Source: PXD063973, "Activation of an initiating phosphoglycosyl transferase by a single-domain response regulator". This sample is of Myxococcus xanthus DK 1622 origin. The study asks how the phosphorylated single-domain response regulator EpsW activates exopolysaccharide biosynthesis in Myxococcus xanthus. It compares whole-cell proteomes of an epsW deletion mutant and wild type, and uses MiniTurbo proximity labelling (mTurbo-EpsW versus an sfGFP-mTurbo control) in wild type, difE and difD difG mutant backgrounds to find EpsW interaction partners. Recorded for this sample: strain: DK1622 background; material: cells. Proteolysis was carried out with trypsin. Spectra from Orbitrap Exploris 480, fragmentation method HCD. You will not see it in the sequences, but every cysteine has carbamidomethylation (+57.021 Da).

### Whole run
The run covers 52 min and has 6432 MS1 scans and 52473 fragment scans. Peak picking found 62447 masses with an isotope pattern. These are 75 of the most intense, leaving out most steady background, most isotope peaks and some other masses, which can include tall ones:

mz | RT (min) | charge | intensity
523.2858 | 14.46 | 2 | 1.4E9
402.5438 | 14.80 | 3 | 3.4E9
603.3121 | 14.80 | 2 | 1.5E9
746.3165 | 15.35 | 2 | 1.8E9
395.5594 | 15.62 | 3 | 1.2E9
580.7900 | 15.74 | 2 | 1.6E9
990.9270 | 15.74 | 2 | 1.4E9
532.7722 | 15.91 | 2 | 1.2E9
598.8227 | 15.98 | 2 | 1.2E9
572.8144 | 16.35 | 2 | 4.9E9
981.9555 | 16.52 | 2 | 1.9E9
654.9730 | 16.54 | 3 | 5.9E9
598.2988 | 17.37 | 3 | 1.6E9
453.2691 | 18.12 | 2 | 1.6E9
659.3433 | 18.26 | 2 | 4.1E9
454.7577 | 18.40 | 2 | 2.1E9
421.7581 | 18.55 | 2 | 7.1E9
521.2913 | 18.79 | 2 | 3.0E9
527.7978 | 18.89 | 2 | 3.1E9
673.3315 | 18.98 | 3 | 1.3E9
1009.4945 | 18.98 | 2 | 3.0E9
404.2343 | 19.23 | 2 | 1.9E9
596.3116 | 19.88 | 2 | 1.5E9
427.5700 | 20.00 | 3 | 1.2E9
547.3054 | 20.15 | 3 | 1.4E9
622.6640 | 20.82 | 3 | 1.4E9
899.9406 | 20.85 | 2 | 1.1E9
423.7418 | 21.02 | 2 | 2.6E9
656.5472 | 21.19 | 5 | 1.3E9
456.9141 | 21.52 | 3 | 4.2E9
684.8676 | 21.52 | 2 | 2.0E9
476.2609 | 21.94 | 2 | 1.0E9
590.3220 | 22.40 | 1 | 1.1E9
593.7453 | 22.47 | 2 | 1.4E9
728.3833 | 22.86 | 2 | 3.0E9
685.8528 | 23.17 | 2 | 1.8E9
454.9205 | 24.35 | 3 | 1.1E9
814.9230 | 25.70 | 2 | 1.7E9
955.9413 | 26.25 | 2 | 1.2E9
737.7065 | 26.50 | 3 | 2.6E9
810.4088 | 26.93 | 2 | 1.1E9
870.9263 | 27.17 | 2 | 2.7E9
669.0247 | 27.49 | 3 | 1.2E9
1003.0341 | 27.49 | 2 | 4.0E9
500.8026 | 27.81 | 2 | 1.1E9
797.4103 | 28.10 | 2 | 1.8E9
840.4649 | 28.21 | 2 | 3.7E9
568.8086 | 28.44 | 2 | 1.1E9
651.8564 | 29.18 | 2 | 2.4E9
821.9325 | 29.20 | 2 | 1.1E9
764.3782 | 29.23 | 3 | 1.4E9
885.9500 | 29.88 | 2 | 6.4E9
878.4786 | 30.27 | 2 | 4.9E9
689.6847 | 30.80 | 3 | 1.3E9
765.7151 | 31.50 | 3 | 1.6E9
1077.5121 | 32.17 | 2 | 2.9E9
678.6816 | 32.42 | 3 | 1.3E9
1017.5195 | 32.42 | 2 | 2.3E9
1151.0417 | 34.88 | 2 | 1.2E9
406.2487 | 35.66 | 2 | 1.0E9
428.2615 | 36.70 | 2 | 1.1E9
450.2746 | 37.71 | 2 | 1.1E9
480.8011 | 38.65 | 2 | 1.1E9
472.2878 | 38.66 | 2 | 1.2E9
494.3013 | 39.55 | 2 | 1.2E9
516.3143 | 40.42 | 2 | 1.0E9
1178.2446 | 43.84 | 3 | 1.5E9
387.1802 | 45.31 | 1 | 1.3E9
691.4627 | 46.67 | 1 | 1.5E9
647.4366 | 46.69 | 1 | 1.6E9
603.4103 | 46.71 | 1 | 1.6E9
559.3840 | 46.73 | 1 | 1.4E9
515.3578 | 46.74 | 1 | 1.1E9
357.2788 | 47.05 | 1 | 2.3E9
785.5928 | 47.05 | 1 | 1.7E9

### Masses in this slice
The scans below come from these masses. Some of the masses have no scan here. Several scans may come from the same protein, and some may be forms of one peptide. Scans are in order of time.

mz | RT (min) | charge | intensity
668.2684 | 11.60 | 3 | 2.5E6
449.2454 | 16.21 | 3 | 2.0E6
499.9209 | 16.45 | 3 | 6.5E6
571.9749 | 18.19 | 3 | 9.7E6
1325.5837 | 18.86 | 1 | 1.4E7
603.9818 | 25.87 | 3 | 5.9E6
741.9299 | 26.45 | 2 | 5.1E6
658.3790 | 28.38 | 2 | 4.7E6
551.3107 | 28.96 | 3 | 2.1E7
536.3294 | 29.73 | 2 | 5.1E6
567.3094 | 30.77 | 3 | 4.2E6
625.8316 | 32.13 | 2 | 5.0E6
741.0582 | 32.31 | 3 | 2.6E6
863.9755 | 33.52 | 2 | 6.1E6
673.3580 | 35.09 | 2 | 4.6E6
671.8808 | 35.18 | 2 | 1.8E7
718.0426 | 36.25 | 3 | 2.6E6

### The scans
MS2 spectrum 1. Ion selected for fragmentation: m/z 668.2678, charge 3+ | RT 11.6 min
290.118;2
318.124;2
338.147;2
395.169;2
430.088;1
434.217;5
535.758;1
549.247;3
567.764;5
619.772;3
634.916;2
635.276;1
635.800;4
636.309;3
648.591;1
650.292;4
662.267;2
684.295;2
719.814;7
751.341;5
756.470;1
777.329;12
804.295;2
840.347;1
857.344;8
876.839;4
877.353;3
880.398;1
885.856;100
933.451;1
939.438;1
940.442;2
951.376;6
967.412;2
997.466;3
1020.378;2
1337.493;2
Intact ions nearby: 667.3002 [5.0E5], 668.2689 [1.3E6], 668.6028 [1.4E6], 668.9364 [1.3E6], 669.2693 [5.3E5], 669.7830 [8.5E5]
Matched peaks: [(290.118, "b3"), (318.124, "y2-NH3"), (434.217, "y3"), (549.247, "y4"), (619.772, "y10 2+"), (650.292, "y5"), (662.267, "precursor-H2O 3+"), (684.295, "y11 2+"), (719.814, "y12 2+"), (751.341, "y6"), (777.329, "y13 2+"), (857.344, "y14 2+"), (876.839, "y15-H2O 2+"), (877.353, "y15-NH3 2+"), (885.856, "y15 2+"), (951.376, "y16 2+"), (967.412, "y8")]
Match: TMGCDAERDSETTDVCR
Confidence: near certain

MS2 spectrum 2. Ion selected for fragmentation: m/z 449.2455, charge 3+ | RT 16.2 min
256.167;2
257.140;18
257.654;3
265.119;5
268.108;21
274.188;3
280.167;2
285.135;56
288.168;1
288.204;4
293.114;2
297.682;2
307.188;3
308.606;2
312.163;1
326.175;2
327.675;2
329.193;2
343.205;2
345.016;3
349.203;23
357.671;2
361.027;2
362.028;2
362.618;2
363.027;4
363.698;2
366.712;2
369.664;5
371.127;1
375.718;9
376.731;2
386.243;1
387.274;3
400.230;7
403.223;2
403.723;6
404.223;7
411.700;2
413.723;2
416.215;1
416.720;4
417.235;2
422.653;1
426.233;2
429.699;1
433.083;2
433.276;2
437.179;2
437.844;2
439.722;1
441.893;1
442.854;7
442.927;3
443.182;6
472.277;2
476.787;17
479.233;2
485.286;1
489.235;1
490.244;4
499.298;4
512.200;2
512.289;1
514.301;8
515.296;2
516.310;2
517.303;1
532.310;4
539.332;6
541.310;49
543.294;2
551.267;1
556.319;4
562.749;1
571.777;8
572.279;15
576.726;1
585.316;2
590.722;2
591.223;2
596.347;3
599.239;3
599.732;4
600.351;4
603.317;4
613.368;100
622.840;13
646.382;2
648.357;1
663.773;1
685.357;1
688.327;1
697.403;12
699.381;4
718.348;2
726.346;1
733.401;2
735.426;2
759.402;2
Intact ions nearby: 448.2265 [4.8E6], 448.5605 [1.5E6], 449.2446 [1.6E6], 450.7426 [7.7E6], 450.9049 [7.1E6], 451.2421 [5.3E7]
Matched peaks: [(265.119, "b2"), (312.163, "y3-NH3"), (329.193, "y3"), (376.731, "y7 2+"), (433.276, "y8 2+"), (476.787, "y9 2+"), (532.310, "y10-H2O 2+"), (539.332, "y5"), (541.310, "y10 2+"), (622.840, "y11 2+"), (735.426, "y7-NH3")]
Match: TYESIGRPLPGR
Confidence: near certain

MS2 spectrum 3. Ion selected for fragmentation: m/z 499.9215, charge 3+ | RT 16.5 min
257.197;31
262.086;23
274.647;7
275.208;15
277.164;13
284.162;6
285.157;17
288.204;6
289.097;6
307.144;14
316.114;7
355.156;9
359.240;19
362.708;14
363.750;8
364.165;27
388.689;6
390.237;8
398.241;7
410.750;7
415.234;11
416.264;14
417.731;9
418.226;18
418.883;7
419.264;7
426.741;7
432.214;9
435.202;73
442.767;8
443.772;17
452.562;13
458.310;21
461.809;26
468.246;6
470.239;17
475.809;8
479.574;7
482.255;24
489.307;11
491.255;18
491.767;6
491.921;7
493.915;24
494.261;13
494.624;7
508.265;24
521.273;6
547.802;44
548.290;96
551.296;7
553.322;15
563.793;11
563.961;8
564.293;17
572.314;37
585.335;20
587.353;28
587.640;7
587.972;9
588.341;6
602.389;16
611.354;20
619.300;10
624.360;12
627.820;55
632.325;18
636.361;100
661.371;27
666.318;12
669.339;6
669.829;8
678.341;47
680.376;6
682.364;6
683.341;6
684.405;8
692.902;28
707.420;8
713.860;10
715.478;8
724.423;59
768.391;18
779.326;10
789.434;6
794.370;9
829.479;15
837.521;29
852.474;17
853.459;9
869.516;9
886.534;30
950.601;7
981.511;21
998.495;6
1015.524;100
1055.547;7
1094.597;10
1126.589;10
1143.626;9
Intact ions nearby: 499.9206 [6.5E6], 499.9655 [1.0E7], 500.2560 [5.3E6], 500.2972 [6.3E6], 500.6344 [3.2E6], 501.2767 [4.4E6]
Matched peaks: [(288.204, "y2"), (359.240, "y3"), (362.708, "y6 2+"), (417.731, "y7-H2O 2+"), (418.226, "y7-NH3 2+"), (418.883, "y10 3+"), (426.741, "y7 2+"), (452.562, "y11 3+"), (458.310, "y4"), (482.255, "y8-H2O 2+"), (491.255, "y8 2+"), (493.915, "precursor-H2O 3+"), (547.802, "y9 2+"), (587.353, "y5"), (619.300, "y10-NH3 2+"), (627.820, "y10 2+"), (669.339, "y11-H2O 2+"), (669.829, "y11-NH3 2+"), (678.341, "y11 2+"), (713.860, "y12 2+"), (852.474, "y7"), (981.511, "y8"), (1094.597, "y9")]
Match: AATCLEQHEVALR
Confidence: near certain
Likely co-fragmented peptide: LIKKPEQILAGCK/3 at m/z 499.97, with y2 307.144, y3 364.165, y4 435.202, y5 548.290, y6 661.371, y7 789.434, b7 837.521, b8 950.601, y9 1015.524, y10 1143.626

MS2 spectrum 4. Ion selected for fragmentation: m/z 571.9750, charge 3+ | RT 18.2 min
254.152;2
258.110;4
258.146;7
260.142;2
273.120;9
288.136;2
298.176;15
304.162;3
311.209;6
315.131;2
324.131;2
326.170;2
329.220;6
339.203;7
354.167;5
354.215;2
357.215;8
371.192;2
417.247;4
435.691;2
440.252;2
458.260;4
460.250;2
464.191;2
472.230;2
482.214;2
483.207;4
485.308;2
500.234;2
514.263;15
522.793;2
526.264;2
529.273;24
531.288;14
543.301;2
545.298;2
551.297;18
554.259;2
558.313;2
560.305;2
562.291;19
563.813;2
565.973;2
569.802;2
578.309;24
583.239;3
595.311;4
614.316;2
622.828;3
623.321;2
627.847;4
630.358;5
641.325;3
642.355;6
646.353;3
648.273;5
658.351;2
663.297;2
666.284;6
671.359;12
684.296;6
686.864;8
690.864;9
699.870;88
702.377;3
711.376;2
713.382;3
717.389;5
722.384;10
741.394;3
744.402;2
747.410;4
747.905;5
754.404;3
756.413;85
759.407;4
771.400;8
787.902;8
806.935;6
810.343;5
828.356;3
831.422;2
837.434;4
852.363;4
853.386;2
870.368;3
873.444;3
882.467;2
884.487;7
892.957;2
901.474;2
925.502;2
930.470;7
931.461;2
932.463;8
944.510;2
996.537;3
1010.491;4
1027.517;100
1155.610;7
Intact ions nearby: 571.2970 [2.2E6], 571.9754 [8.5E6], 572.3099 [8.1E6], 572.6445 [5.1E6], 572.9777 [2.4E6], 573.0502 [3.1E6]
Matched peaks: [(258.146, "int LGS"), (298.176, "b3-H2O"), (304.162, "y2"), (357.215, "int LGSV"), (417.247, "y3"), (514.263, "y9 2+"), (531.288, "y4"), (565.973, "precursor-H2O 3+"), (569.802, "y10-NH3 2+"), (578.309, "y10 2+"), (627.847, "y11 2+"), (630.358, "y5"), (671.359, "y12 2+"), (690.864, "y13-H2O 2+"), (699.870, "y13 2+"), (741.394, "y6-NH3"), (747.410, "y14-H2O 2+"), (747.905, "y14-NH3 2+"), (756.413, "y14 2+"), (806.935, "y15 2+"), (873.444, "y7"), (930.470, "y8"), (1010.491, "y9-NH3"), (1027.517, "y9"), (1155.610, "y10")]
Match: TTLGSVKPGDQVNLER
Confidence: near certain

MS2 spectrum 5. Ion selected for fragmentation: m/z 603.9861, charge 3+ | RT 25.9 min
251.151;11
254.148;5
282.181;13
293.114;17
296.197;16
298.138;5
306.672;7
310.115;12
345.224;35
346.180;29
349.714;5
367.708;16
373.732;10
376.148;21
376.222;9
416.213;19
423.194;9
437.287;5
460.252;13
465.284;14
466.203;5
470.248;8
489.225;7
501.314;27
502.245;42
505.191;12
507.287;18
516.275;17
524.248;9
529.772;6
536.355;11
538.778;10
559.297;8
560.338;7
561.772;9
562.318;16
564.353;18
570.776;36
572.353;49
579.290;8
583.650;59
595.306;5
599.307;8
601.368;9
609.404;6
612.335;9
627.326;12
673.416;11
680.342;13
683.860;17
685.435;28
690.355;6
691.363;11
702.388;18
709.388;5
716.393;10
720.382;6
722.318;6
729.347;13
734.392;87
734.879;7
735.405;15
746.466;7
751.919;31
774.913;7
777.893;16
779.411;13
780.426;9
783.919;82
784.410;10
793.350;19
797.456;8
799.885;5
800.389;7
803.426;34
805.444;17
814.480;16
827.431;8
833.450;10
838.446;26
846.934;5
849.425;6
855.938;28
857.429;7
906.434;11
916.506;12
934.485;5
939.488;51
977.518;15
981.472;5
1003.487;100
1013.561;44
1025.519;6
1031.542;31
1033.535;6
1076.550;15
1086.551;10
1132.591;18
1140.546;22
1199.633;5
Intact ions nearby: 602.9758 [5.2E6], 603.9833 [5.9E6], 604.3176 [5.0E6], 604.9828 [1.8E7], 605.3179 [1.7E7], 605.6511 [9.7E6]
Matched peaks: [(367.708, "y6 2+"), (516.275, "y9 2+"), (529.772, "b11-H2O 2+"), (538.778, "b11 2+"), (716.393, "y6-H2O"), (720.382, "y13 2+"), (777.893, "y14 2+"), (779.411, "b8"), (805.444, "y7"), (827.431, "y15 2+"), (846.934, "y16-H2O 2+"), (855.938, "y16 2+"), (934.485, "y8"), (1031.542, "y9"), (1076.550, "b11"), (1132.591, "y10")]
Match: VGVN(deam)GHITPEAPYDLVK
Confidence: very likely

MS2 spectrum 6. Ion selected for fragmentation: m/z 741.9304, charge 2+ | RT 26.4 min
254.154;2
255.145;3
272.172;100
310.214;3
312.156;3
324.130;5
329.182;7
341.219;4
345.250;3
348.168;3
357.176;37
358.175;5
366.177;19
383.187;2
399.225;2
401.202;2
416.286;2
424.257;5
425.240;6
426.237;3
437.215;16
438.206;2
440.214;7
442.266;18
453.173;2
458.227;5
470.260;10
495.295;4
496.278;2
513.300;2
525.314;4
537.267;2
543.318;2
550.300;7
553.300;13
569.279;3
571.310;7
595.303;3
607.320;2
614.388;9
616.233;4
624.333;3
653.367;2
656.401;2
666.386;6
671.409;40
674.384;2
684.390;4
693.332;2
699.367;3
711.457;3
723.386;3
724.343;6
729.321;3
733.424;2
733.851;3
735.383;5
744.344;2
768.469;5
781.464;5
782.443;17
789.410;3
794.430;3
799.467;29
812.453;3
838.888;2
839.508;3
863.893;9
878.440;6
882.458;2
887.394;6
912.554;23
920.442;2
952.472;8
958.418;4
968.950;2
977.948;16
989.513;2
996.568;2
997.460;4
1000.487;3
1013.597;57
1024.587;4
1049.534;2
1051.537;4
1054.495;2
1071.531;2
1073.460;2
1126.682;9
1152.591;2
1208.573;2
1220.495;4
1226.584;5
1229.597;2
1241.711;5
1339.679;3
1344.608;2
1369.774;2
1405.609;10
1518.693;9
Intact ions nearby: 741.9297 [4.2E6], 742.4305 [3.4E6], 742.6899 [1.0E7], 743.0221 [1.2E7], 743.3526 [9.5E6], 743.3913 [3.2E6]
Matched peaks: [(329.182, "a4"), (345.250, "y3"), (357.176, "b4"), (401.202, "int ADIT"), (416.286, "y4"), (442.266, "a5"), (470.260, "b5"), (543.318, "a6"), (553.300, "b6-H2O"), (571.310, "b6"), (614.388, "y6"), (656.401, "a7"), (666.386, "b7-H2O"), (671.409, "y7"), (684.390, "b7"), (733.424, "precursor-NH3 2+"), (781.464, "y8-H2O"), (782.443, "y8-NH3"), (799.467, "y8"), (812.453, "b8"), (912.554, "y9"), (996.568, "y10-NH3"), (1013.597, "y10"), (1126.682, "y11"), (1241.711, "y12"), (1369.774, "y14")]
Match: LGADITIQGPTAVVK
Confidence: near certain
Likely co-fragmented peptide: DLHALGQFDGTALYEHADPR/3 at m/z 742.69, with y2 272.172, b3 366.177, b4 437.215, b5 550.300, b6 607.320, b7 735.383, y8 1000.487, b10 1054.495, b12 1226.584, y11 1229.597

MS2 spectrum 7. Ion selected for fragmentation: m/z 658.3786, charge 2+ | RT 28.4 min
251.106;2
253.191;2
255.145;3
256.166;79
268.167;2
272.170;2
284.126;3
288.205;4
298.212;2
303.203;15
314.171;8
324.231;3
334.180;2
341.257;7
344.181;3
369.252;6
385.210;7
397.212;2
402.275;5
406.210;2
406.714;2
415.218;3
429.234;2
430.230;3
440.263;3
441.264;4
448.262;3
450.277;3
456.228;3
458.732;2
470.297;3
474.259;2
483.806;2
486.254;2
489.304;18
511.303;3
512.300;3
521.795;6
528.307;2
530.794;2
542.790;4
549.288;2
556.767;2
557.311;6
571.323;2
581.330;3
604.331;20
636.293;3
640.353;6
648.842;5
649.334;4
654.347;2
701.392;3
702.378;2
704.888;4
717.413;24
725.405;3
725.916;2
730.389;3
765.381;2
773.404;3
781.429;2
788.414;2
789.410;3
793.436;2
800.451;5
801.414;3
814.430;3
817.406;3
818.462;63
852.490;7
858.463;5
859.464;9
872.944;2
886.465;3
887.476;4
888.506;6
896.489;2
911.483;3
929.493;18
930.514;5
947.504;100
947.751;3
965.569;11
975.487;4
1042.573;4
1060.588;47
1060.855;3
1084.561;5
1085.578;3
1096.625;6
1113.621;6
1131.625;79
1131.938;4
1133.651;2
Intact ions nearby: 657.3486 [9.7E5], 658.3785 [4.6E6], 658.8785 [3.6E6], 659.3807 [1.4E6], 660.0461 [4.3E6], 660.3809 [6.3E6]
Matched peaks: [(256.166, "b3"), (298.212, "int IAL"), (303.203, "y3"), (314.171, "int ALE"), (341.257, "a4"), (344.181, "int LET"), (369.252, "b4"), (402.275, "y4"), (415.218, "int ALET"), (474.259, "y9 2+"), (489.304, "y5"), (521.795, "y10-H2O 2+"), (530.794, "y10 2+"), (557.311, "y11-H2O 2+"), (581.330, "b6-H2O"), (604.331, "y6"), (717.413, "y7"), (800.451, "y8-H2O"), (818.462, "y8"), (929.493, "y9-H2O"), (947.504, "y9"), (1042.573, "y10-H2O"), (1060.588, "y10"), (1113.621, "y11-H2O"), (1131.625, "y11")]
Match: AIALETLDSVGVK
Confidence: near certain

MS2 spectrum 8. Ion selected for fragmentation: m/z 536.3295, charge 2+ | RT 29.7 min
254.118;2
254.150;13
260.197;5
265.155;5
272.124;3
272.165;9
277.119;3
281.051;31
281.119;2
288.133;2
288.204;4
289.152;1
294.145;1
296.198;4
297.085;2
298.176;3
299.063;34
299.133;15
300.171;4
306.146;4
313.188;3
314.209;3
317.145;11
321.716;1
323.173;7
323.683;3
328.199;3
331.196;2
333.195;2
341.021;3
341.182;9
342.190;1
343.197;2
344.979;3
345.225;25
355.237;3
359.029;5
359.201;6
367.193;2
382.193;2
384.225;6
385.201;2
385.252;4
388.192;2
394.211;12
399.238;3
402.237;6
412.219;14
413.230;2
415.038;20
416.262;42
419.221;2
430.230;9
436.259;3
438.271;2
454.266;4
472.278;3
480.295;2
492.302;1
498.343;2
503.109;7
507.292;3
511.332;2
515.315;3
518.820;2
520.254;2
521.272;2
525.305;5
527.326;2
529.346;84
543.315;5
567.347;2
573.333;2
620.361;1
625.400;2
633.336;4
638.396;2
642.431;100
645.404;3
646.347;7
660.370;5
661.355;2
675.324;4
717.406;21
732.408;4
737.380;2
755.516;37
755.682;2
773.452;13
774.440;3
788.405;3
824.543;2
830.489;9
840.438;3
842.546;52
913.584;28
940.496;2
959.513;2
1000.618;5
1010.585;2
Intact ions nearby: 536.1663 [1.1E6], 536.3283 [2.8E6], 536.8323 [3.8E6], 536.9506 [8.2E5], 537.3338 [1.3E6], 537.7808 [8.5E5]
Matched peaks: [(288.204, "y2"), (289.152, "a4"), (296.198, "int SLI-H2O"), (299.133, "b4-H2O"), (314.209, "int SLI"), (317.145, "b4"), (321.716, "y6 2+"), (328.199, "y3-NH3"), (345.225, "y3"), (355.237, "int ILAG"), (399.238, "y4-NH3"), (402.237, "a5"), (412.219, "b5-H2O"), (416.262, "y4"), (430.230, "b5"), (492.302, "y10-NH3 2+"), (525.305, "b6-H2O"), (527.326, "precursor-H2O 2+"), (529.346, "y5"), (543.315, "b6"), (625.400, "y6-NH3"), (642.431, "y6"), (755.516, "y7"), (824.543, "y8-H2O"), (842.546, "y8"), (913.584, "y9"), (1000.618, "y10")]
Match: ASASLILAGLR
Confidence: near certain

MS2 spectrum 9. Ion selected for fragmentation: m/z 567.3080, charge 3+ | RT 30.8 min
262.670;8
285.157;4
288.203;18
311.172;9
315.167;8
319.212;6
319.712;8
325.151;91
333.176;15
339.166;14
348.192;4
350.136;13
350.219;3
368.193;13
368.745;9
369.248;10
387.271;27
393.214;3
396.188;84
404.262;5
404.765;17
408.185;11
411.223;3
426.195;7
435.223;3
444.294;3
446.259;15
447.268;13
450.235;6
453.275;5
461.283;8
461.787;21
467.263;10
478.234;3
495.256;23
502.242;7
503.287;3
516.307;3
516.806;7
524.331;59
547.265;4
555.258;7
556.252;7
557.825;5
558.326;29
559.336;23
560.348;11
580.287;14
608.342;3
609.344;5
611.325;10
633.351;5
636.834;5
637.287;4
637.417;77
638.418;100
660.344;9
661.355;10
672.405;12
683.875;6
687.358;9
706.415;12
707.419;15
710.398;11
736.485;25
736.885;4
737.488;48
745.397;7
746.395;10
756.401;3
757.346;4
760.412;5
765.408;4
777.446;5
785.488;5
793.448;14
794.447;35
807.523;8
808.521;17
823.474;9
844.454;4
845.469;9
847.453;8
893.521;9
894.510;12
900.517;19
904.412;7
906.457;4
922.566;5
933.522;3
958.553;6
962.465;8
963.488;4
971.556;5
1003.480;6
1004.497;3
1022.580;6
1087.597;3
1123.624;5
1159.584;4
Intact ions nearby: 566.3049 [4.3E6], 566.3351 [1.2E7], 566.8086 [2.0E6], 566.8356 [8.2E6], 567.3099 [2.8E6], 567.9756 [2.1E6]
Matched peaks: [(435.223, "b4"), (611.325, "y5"), (633.351, "y12 2+"), (660.344, "b7-H2O"), (683.875, "y13 2+"), (710.398, "y6"), (756.401, "y14-H2O 2+"), (765.408, "y14 2+"), (823.474, "y7"), (894.510, "y8"), (1022.580, "y9"), (1123.624, "y10")]
Match: VAYTAATQALVDALHR
Confidence: very likely

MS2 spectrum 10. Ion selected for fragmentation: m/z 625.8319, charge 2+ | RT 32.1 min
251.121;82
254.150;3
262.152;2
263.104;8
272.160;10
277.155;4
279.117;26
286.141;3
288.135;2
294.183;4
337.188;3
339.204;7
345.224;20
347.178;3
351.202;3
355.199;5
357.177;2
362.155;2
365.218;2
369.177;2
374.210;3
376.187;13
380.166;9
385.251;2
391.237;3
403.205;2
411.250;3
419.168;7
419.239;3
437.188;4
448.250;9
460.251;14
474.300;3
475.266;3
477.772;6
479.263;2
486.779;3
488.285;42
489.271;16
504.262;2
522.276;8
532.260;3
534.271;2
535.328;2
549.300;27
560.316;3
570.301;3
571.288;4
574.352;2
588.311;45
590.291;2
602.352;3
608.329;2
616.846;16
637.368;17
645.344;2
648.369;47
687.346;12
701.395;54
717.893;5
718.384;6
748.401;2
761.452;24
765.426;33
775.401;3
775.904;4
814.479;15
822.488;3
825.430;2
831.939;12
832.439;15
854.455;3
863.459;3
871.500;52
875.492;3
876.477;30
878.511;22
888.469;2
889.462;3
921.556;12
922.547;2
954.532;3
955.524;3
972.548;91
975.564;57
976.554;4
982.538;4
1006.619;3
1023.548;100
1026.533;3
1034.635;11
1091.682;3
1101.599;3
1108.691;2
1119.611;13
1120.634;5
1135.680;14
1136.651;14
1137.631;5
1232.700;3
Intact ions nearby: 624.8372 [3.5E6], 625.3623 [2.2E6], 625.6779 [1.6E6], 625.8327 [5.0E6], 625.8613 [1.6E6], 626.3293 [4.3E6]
Matched peaks: [(251.121, "a2"), (254.150, "int TGL-H2O"), (272.160, "int TGL"), (279.117, "b2"), (286.141, "int DLG"), (345.224, "y3"), (351.202, "y6 2+"), (357.177, "int IQD"), (362.155, "b3-H2O"), (380.166, "b3"), (437.188, "b4"), (460.251, "y4"), (477.772, "y9-H2O 2+"), (486.779, "y9 2+"), (532.260, "b5-H2O"), (560.316, "y10 2+"), (570.301, "y5-H2O"), (571.288, "y5-NH3"), (588.311, "y5"), (645.344, "b6-H2O"), (701.395, "y6"), (814.479, "y7"), (871.500, "y8"), (954.532, "y9-H2O"), (955.524, "y9-NH3"), (972.548, "y9"), (1101.599, "y10-H2O"), (1119.611, "y10")]
Match: MFTGLIQDLGR
Confidence: near certain
Likely co-fragmented peptide: IIFDIVTSSVR/2 at m/z 625.37, with y4 448.250, b4 489.271, y5 549.300, b5 602.352, y6 648.369, y7 761.452, y8 876.477, y9 1023.548

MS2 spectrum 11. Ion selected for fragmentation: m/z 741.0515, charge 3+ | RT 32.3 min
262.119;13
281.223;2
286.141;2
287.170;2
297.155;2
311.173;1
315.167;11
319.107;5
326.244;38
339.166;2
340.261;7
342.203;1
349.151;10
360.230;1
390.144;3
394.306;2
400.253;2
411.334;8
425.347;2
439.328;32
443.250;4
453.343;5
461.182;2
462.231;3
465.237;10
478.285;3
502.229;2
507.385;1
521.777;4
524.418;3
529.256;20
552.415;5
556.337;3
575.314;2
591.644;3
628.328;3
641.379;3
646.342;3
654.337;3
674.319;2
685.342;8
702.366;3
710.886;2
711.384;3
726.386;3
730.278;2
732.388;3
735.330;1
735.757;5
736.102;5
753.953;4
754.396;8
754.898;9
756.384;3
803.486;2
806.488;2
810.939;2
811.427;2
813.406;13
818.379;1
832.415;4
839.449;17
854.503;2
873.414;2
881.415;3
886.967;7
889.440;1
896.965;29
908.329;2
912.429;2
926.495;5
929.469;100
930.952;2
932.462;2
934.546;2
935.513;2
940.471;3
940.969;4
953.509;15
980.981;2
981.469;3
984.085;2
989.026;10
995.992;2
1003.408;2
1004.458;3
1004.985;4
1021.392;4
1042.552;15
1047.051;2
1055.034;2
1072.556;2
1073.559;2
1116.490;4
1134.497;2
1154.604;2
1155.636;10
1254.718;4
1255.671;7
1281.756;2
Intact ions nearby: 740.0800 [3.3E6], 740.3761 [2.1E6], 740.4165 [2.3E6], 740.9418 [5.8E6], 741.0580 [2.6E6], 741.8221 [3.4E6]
Matched peaks: [(287.170, "a4"), (297.155, "y4 2+"), (315.167, "b4"), (478.285, "y3"), (575.314, "y4-H2O"), (646.342, "y5-H2O"), (654.337, "y11 2+"), (702.366, "y12-NH3 2+"), (710.886, "y12 2+"), (711.384, "y12 2+ isotope"), (754.396, "y13 2+"), (754.898, "y13 2+ isotope"), (810.939, "y14 2+"), (839.449, "y15 2+"), (896.965, "y16 2+"), (953.509, "y17 2+"), (989.026, "y18 2+"), (1073.559, "y20-NH3 2+")]
Match: GSVAIDGISLTVNTVEADRFR picked at isotope +1
Confidence: very likely

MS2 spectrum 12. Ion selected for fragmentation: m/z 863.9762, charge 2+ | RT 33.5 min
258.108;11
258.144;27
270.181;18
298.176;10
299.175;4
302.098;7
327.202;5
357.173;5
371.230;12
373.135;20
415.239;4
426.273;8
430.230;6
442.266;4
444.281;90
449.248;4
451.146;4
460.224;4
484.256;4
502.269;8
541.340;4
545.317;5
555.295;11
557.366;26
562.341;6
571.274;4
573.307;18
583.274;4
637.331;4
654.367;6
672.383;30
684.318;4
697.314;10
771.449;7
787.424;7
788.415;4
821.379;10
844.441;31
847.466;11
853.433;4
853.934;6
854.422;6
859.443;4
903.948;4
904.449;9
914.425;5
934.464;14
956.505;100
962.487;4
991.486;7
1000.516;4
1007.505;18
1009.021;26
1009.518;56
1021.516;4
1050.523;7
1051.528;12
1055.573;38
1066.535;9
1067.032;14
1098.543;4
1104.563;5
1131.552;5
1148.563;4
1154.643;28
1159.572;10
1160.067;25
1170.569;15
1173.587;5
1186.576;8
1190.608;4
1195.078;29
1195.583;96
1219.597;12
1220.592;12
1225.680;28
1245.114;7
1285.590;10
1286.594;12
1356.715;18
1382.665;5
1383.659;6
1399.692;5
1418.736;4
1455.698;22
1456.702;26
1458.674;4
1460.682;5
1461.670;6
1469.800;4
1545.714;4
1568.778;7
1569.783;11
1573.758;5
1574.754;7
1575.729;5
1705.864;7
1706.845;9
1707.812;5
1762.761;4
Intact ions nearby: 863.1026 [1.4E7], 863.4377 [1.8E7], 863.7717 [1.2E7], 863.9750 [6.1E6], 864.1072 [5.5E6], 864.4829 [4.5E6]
Matched peaks: [(258.144, "b3"), (371.230, "b4"), (415.239, "int VLMA"), (430.230, "y8 2+"), (484.256, "b5-H2O"), (502.269, "b5"), (555.295, "b6-H2O"), (573.307, "b6"), (654.367, "b7-H2O"), (771.449, "b8"), (956.505, "y9"), (1055.573, "y10"), (1154.643, "y11"), (1225.680, "y12"), (1356.715, "y13"), (1469.800, "y14")]
Match: TGVLMAVVPGNAELDLK
Confidence: very likely
Likely co-fragmented peptide: VVAGEDPITHLGLDYYGDDLPLSK/3 at m/z 863.10, with b3 270.181, b4 327.202, y4 444.281, y5 557.366, b6 571.274, y7 787.424, y8 844.441, y9 1007.505, y10 1170.569, y11 1285.590, y13 1455.698, y14 1568.778

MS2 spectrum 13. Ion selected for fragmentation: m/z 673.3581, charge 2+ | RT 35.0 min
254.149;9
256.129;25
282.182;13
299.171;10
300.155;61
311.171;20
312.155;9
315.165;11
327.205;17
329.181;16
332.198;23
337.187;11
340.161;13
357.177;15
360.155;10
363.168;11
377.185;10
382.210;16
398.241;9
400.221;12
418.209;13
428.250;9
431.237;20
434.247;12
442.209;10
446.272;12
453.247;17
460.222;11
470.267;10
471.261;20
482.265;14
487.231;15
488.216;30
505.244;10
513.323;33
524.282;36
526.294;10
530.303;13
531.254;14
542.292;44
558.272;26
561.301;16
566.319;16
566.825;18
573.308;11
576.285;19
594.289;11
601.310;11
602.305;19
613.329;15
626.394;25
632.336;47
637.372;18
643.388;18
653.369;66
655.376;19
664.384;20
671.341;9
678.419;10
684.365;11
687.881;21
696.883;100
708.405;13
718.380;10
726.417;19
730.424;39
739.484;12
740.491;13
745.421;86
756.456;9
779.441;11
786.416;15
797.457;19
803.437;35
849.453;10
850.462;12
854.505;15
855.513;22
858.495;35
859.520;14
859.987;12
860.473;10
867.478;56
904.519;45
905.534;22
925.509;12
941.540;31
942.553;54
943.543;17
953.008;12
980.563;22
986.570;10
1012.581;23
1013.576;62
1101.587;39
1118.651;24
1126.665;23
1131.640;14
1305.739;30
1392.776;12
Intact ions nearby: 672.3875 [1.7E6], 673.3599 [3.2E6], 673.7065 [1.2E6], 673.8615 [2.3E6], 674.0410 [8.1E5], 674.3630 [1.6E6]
Matched peaks: [(256.129, "y3-H2O"), (311.171, "b4-H2O"), (329.181, "b4"), (382.210, "b5-H2O"), (400.221, "b5"), (453.247, "b6-H2O"), (460.222, "y5-H2O"), (471.261, "b6"), (524.282, "b7-H2O"), (531.254, "y6-H2O"), (542.292, "b7"), (637.372, "b8-H2O"), (655.376, "b8"), (708.405, "b9-H2O"), (726.417, "b9"), (779.441, "b10-H2O"), (786.416, "y9-H2O"), (797.457, "b10"), (850.462, "b11-H2O"), (925.509, "b12")]
Match: GGLTAAAIAAAGFGTP
Confidence: near certain

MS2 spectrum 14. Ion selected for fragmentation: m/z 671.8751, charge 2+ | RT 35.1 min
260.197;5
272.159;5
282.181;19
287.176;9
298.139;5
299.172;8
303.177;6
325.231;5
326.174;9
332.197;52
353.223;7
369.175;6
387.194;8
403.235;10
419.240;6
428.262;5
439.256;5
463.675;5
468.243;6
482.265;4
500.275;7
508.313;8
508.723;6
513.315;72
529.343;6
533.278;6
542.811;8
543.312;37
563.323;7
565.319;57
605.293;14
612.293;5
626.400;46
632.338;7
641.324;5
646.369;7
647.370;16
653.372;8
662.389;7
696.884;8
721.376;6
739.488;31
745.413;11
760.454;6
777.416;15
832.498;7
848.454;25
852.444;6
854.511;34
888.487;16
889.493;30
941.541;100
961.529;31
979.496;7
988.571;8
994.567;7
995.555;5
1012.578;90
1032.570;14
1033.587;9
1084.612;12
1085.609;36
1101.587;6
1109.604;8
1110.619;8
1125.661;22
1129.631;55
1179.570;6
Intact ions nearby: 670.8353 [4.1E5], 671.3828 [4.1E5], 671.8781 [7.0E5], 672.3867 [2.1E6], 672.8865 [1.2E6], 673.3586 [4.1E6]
Matched peaks: [(260.197, "y2"), (563.323, "y5"), (565.319, "y11 2+"), (662.389, "y6"), (777.416, "y7"), (848.454, "y8"), (961.529, "y9"), (1032.570, "y10"), (1129.631, "y11")]
Match: NVPALADVATMLK
Confidence: near certain

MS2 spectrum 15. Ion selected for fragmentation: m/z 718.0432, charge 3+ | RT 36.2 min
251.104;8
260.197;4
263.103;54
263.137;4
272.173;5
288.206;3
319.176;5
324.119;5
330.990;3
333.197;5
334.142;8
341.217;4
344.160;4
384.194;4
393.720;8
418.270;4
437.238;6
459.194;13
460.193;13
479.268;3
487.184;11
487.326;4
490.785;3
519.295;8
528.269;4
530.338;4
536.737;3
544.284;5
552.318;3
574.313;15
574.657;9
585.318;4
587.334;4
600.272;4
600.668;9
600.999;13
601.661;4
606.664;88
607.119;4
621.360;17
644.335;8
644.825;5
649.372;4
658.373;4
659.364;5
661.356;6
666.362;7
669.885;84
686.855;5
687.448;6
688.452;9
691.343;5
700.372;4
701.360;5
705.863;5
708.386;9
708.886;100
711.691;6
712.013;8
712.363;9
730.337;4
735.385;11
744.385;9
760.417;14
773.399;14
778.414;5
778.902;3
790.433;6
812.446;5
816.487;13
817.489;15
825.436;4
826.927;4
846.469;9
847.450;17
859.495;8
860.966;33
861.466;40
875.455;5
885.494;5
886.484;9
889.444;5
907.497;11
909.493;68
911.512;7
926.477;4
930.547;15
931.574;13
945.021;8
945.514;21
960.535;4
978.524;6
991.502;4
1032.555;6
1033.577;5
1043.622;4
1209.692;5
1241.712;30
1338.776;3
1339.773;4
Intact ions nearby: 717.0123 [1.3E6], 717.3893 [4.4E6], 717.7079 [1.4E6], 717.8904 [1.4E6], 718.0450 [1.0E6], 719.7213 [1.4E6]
Matched peaks: [(263.103, "b2"), (334.142, "b3"), (418.270, "y4"), (479.268, "int PPGVQ"), (552.318, "int PGVQVA"), (585.318, "y11 2+"), (606.664, "y18 3+"), (644.335, "b13-H2O 2+"), (644.825, "b13-NH3 2+"), (661.356, "y13-H2O 2+"), (711.691, "precursor-H2O 3+"), (812.446, "y16 2+"), (846.469, "y8"), (860.966, "y17 2+"), (861.466, "y17 2+ isotope"), (909.493, "y18 2+"), (945.021, "y19 2+"), (945.514, "y9"), (1032.555, "y10")]
Match: DFAPPGVQVAHSVDEALSLAK picked at isotope +1
Confidence: likely

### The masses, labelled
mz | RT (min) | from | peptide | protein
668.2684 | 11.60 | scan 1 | TMGCDAERDSETTDVCR | murA
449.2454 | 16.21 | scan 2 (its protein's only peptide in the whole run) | TYESIGRPLPGR | folA (rests on one peptide)
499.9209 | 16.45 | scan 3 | AATCLEQHEVALR | nicotinate phosphoribosyltransferase (Q1D0V9)
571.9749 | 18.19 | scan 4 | TTLGSVKPGDQVNLER | ribE
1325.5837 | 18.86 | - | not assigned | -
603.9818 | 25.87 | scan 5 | VGVN(deam)GHITPEAPYDLVK | murA
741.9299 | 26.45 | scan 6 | LGADITIQGPTAVVK | murA
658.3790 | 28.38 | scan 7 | AIALETLDSVGVK | nicotinate phosphoribosyltransferase (Q1D0V9)
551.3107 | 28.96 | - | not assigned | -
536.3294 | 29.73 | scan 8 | ASASLILAGLR | murA
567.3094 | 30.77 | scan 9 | VAYTAATQALVDALHR | nicotinate phosphoribosyltransferase (Q1D0V9)
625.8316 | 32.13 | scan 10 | MFTGLIQDLGR | ribE
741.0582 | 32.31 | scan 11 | GSVAIDGISLTVNTVEADRFR picked at isotope +1 | ribE
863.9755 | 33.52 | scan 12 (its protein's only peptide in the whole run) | TGVLMAVVPGNAELDLK | Cys-tRNA(Pro)/Cys-tRNA(Cys) deacylase (Q1D9C1) (rests on one peptide)
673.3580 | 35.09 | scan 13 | GGLTAAAIAAAGFGTP | ribE
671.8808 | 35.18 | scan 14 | NVPALADVATMLK | murA
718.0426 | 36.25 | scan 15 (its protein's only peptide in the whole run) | DFAPPGVQVAHSVDEALSLAK picked at isotope +1 (uncertain) | folA, if the peptide is right (rests on one peptide)

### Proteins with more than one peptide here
- Scans 1, 5, 6, 8 and 14: 5 peptides of UDP-N-acetylglucosamine 1-carboxyvinyltransferase (murA, Q1D2Q7). These scans cover residues 43-55, 59-92, 343-357 and 374-384 of its 420 residues.
- Scans 3, 7 and 9: 3 peptides of nicotinate phosphoribosyltransferase (MXAN_5575, Q1D0V9). These scans cover residues 151-163, 202-214 and 458-473 of its 481 residues.
- Scans 4, 10, 11 and 13: 4 peptides of Riboflavin synthase (ribE, Q1D348). These scans cover residues 1-11, 69-84, 135-155 and 205-220 of its 220 residues.